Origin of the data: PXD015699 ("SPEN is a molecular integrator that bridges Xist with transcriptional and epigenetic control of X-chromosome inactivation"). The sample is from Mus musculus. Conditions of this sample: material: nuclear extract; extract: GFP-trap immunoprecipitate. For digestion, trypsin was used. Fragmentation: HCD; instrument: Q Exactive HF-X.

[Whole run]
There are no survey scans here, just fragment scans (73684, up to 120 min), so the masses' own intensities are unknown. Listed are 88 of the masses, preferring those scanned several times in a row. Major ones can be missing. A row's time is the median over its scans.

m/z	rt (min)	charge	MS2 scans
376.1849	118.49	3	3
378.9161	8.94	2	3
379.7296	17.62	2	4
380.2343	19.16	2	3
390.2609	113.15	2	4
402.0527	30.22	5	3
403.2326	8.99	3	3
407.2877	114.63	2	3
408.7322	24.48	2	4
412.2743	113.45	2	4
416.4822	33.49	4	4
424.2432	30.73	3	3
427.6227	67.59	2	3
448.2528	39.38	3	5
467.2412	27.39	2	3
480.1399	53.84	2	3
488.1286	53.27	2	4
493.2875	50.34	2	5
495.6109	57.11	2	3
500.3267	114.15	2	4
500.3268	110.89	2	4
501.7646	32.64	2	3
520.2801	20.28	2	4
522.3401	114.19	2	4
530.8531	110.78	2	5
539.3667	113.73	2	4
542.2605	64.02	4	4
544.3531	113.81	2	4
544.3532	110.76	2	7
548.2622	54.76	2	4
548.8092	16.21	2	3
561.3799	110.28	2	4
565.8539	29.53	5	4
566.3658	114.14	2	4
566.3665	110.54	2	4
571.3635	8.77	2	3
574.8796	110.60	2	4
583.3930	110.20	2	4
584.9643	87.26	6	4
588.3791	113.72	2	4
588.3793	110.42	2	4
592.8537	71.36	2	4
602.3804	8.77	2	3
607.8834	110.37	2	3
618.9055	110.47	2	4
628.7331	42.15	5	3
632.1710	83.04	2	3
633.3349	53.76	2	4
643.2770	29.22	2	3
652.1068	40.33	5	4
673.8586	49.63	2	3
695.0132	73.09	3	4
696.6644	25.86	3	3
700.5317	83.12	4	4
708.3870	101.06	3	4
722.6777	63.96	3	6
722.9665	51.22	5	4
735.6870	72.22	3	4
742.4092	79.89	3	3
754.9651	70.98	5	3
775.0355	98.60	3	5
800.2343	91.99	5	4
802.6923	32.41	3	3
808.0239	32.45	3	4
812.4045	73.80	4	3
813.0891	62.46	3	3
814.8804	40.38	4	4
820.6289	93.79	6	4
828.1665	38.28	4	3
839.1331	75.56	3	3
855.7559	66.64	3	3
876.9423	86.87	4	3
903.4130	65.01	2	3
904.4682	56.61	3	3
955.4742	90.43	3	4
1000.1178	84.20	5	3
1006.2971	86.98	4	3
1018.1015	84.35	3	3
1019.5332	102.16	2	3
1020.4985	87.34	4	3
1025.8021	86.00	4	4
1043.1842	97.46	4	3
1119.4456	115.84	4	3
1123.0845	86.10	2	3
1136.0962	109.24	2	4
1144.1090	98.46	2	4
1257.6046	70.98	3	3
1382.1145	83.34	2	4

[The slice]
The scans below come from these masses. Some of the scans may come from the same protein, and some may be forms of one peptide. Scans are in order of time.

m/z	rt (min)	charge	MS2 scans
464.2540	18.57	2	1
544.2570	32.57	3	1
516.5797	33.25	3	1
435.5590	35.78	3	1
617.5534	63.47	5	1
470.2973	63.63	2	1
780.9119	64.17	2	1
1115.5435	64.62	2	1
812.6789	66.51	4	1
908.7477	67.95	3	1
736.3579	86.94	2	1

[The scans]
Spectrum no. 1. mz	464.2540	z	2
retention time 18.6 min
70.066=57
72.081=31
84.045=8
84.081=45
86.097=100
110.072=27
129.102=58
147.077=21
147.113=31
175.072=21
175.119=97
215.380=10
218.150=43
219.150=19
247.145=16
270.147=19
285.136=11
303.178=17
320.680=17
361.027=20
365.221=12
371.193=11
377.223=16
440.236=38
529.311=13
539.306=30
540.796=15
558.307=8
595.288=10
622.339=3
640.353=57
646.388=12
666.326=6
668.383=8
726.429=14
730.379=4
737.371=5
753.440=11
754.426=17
Top candidate: SSLTVHQR (prob. 95%)
Peak assignments: 86.097 is imm L/I | 175.119 is y1 | 640.353 is y5 | 440.236 is y3 | 72.081 is imm V | 539.306 is y4 | 110.072 is imm H | 147.077 is a2 | 175.072 is b2 | 270.147 is b3-H2O | 303.178 is y2 | 320.680 is y5 2+ | 377.223 is y6 2+ | 753.440 is y6 | 371.193 is b4-H2O | 84.045 is imm Q-NH3 | 622.339 is y5-H2O

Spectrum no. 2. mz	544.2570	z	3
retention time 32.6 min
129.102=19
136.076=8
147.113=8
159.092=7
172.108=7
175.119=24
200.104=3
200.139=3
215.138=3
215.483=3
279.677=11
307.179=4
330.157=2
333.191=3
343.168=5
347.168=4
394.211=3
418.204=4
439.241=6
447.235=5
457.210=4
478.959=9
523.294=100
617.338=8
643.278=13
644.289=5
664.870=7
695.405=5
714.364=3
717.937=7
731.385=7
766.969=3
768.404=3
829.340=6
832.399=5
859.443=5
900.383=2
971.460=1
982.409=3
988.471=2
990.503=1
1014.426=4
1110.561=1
Top candidate: RADNGEEGANLGGGWK (prob. 99%)
Peak assignments: 129.102 is y1-H2O | 643.278 is b6 | 617.338 is y6 | 147.113 is y1 | 159.092 is imm W | 731.385 is y7 | 829.340 is b8 | 447.235 is y4 | 343.168 is b3 | 859.443 is y9 | 457.210 is b4 | 1014.426 is b10 | 714.364 is y7-NH3 | 333.191 is y2 | 988.471 is y10 | 900.383 is b9 | 971.460 is y10-NH3

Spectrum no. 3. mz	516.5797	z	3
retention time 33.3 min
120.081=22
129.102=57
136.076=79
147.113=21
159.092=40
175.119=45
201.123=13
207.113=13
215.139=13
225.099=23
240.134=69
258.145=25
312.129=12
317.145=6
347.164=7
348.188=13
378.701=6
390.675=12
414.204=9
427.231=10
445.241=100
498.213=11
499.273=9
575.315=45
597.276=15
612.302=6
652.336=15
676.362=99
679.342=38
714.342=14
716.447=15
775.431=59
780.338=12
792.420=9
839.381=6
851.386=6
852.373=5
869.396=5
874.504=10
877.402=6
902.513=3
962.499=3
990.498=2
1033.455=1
Top candidate: SHSWVNSAYAPGGSK (prob. 99%)
Peak assignments: 445.241 is y5 | 136.076 is imm Y | 129.102 is y1-H2O | 159.092 is imm W | 679.342 is y7 | 225.099 is b2 | 147.113 is y1 | 597.276 is b5 | 348.188 is y4 | 780.338 is b7-H2O | 312.129 is b3 | 390.675 is b7-H2O 2+ | 498.213 is b4 | 427.231 is y5-H2O | 347.164 is b6-H2O 2+ | 851.386 is b8-H2O | 852.373 is b8-NH3 | 869.396 is b8

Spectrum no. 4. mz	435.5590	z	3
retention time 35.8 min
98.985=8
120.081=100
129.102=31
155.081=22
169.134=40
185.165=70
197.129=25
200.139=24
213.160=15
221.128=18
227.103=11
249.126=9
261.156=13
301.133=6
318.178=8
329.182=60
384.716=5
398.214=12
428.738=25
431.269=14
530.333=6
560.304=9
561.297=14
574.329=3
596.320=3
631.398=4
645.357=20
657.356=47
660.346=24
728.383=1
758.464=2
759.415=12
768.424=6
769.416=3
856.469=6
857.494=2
Top candidate: EAFTPVVYHNK (prob. 99%)
Peak assignments: 120.081 is imm F | 129.102 is y1-H2O | 428.738 is y7 2+ | 660.346 is y5 | 261.156 is y2 | 398.214 is y3 | 759.415 is y6 | 856.469 is y7 | 596.320 is int PVVYH

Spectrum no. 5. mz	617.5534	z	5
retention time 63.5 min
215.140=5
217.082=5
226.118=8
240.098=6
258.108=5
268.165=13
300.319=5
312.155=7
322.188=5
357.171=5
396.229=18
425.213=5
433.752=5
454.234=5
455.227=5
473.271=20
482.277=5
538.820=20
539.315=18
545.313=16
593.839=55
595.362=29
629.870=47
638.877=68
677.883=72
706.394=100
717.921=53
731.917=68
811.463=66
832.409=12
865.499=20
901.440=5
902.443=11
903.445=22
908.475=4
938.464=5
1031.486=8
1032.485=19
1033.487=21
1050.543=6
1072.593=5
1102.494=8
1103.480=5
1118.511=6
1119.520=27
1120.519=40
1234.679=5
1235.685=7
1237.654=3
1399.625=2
Top candidate: RAIRPGTGGPLLSWPLGPAPPPRPPQLER (prob. 90%)
Peak assignments: 706.394 is y13 2+ | 677.883 is y12 2+ | 731.917 is b14 2+ | 638.877 is b13 2+ | 811.463 is y15 2+ | 593.839 is y10 2+ | 629.870 is b13-H2O 2+ | 595.362 is b12 2+ | 538.820 is b11 2+ | 865.499 is b17 2+ | 473.271 is b10-H2O 2+ | 396.229 is y10 3+ | 268.165 is int GPL | 226.118 is int PQ | 433.752 is b9 2+ | 1072.593 is y9-NH3 | 482.277 is b10 2+

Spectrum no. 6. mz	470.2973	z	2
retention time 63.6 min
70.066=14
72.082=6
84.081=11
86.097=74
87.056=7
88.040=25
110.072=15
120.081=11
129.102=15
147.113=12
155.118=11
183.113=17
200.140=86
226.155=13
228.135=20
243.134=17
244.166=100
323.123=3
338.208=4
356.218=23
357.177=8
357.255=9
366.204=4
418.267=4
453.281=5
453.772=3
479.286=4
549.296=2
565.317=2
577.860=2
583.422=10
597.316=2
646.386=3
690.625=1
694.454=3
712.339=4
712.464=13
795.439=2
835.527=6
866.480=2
Top candidate: NLELLIPK (prob. 99%)
Peak assignments: 244.166 is y2 | 200.140 is a2 | 86.097 is imm L/I | 356.218 is int LEL | 228.135 is b2 | 243.134 is int LE | 129.102 is y1-H2O | 70.066 is imm P | 712.464 is y6 | 226.155 is y2-H2O | 147.113 is y1 | 84.081 is imm K-NH3 | 583.422 is y5 | 357.177 is b3 | 87.056 is a1 | 338.208 is int LEL-H2O | 694.454 is y6-H2O

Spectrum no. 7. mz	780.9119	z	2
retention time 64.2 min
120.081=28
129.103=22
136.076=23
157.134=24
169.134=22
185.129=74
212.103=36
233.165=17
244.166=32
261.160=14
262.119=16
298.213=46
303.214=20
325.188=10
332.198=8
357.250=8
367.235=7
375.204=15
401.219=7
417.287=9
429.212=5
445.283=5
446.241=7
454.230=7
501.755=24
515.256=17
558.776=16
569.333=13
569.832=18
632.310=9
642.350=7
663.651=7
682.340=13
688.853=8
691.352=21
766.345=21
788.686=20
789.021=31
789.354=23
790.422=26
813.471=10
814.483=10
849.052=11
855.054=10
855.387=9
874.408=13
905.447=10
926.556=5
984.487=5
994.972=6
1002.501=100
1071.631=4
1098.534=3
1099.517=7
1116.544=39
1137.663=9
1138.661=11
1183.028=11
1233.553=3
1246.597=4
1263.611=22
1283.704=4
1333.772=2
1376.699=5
Top candidate: LALFNPDVSWDRK (prob. 99%)
Peak assignments: 1002.501 is y8 | 185.129 is b2 | 298.213 is b3 | 1116.544 is y9 | 212.103 is int NP | 120.081 is imm F | 790.422 is y6 | 501.755 is y8 2+ | 157.134 is a2 | 129.103 is y1-H2O | 1263.611 is y10 | 691.352 is y5 | 303.214 is y2 | 233.165 is int LF-CO | 262.119 is int FN | 558.776 is y9 2+ | 375.204 is int LFN | 261.160 is int LF | 905.447 is y7 | 632.310 is y10 2+ | 417.287 is a4 | 688.853 is y11 2+ | 332.198 is int ALF | 1099.517 is y9-NH3 | 446.241 is int ALFN | 401.219 is y3-NH3 | 445.283 is b4 | 1376.699 is y11 | 984.487 is y8-H2O | 1246.597 is y10-NH3 | 1098.534 is y9-H2O

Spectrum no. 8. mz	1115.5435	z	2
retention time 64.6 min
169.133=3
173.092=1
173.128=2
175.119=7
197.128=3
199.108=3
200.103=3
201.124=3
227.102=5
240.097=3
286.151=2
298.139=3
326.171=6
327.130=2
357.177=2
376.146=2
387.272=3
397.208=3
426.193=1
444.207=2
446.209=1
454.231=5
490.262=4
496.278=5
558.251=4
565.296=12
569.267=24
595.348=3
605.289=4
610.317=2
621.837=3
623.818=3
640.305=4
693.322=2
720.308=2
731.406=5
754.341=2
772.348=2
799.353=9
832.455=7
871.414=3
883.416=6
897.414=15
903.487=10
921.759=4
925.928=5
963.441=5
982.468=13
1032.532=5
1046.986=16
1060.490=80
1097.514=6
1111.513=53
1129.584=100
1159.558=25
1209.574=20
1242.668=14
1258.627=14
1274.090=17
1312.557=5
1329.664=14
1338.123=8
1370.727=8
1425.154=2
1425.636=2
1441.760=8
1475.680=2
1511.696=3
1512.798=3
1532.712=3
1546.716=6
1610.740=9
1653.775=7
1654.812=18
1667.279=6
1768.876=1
Top candidate: SISSSNPDLAVVPGSVDDEVSR (prob. 99%)
Peak assignments: 1060.490 is y10 | 1159.558 is y11 | 1329.664 is y13 | 1258.627 is y12 | 175.119 is y1 | 883.416 is b9-H2O | 326.171 is int PDL | 963.441 is y9 | 496.278 is int PDLAV | 490.262 is y4 | 605.289 is y5 | 558.251 is b6-H2O | 201.124 is b2 | 397.208 is int PDLA | 595.348 is int PDLAVV | 327.130 is int NPD | 173.128 is a2 | 376.146 is int SSSN | 357.177 is b4-H2O | 444.207 is b5-H2O | 1768.876 is y17

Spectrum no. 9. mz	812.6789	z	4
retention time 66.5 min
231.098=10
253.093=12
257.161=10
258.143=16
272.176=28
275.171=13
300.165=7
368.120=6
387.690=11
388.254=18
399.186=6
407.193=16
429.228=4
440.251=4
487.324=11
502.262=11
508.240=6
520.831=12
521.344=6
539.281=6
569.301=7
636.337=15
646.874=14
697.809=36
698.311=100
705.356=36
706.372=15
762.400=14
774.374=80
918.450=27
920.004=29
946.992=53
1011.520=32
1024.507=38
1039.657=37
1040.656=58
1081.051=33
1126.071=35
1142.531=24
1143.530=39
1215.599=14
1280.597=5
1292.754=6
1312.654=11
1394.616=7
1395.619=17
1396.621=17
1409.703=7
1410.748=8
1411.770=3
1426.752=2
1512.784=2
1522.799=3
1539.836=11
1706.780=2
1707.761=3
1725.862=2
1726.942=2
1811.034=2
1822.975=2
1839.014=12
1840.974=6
Top candidate: WIEDVKDSQLRELLLPPPDTKPGQTESR (prob. 90%)
Peak assignments: 774.374 is y7 | 705.356 is y13 2+ | 920.004 is b15 2+ | 272.176 is a2 | 407.193 is int PPPD | 636.337 is int PPPDTK | 1215.599 is y11 | 1839.014 is b15 | 502.262 is y9 2+ | 1312.654 is y12 | 387.690 is y7 2+ | 1409.703 is y13 | 539.281 is int PPDTK | 508.240 is int PPPDT | 1522.799 is y14

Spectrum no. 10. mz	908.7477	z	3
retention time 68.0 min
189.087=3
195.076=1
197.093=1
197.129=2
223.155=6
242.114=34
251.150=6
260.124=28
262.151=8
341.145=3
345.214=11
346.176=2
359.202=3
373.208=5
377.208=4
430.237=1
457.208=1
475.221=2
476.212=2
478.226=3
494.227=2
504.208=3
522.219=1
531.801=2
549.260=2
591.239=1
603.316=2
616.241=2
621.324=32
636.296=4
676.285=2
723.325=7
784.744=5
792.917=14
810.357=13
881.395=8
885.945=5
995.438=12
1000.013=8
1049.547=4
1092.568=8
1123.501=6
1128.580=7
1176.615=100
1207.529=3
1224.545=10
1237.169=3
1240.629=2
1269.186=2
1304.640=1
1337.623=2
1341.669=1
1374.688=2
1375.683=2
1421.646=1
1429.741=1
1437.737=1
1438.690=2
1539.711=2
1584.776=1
Top candidate: ETAGYSSSSALMTTLTQNASSSATDSR (prob. 99%)
Peak assignments: 810.357 is y8 | 995.438 is y10 | 1224.545 is y12 | 262.151 is y2 | 881.395 is y9 | 723.325 is y7 | 1123.501 is y11 | 636.296 is y6 | 504.208 is b5-H2O | 341.145 is b4-H2O | 478.226 is y4 | 1207.529 is y12-NH3 | 549.260 is y5 | 346.176 is int LMT | 1438.690 is y14 | 1337.623 is y13 | 1539.711 is y15 | 494.227 is a5 | 522.219 is b5 | 591.239 is b6-H2O | 1421.646 is y14-NH3
Probable co-eluting peptide: TSAIPASVNLADSRTPAAAAAMNLASPR/3 at m/z 908.81, with 189.087 is b2 | 260.124 is b3 | 359.202 is y3 | 373.208 is b4 | 430.237 is y4

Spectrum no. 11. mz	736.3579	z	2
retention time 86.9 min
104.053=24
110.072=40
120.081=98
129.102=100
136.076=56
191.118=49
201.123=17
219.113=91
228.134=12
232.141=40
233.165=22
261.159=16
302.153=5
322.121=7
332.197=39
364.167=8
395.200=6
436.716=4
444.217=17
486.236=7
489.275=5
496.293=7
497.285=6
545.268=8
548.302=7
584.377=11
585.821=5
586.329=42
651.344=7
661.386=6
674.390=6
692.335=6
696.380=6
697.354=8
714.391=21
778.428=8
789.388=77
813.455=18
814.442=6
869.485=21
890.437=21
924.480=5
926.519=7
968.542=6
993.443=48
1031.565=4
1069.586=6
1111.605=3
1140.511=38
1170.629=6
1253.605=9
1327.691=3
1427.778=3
Top candidate: AFLFCTPFTPDGR (prob. 99%)
Peak assignments: 120.081 is imm F | 219.113 is b2 | 789.388 is y7 | 191.118 is a2 | 993.443 is y9 | 232.141 is y2 | 332.197 is b3 | 1140.511 is y10 | 233.165 is int FL-CO | 890.437 is y8 | 444.217 is y4 | 261.159 is int FL | 1253.605 is y11 | 545.268 is y5 | 364.167 is int LFC | 395.200 is y7 2+ | 692.335 is y6 | 436.716 is y8-H2O 2+

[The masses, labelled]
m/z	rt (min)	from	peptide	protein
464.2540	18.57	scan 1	SSLTVHQR	Zfp105 (or a close relative)
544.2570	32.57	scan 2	RADNGEEGANLGGGWK	Fbxl19
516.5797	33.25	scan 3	SHSWVNSAYAPGGSK	Dock6
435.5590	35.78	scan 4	EAFTPVVYHNK	Dock6
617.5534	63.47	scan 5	RAIRPGTGGPLLSWPLGPAPPPRPPQLER	Fbxl19
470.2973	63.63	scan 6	NLELLIPK	Zfp105
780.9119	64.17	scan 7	LALFNPDVSWDRK	Ndufa4
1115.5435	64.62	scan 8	SISSSNPDLAVVPGSVDDEVSR	Dock6
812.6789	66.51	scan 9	WIEDVKDSQLRELLLPPPDTKPGQTESR	Fbxl19
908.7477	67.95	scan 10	ETAGYSSSSALMTTLTQNASSSATDSR	Ing3
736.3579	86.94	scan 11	AFLFCTPFTPDGR	Dock6

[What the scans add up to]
- Scans 1 and 6: 2 peptides of Zinc finger protein 105 (Zfp105, G3X9I0). These scans cover residues 117-124 and 484-491 of its 524 residues. 1 of the peptides could also come from a close relative.
- Scans 2, 5 and 9: 3 peptides of F-box/LRR-repeat protein 19 (Fbxl19, Q6PB97). These scans cover residues 146-161, 351-379 and 521-548 of its 674 residues.
- Scans 3, 4, 8 and 11: 4 peptides of Dedicator of cytokinesis protein 6 (Dock6, Q8VDR9). These scans cover residues 599-609, 878-899, 909-923 and 1882-1894 of its 2080 residues.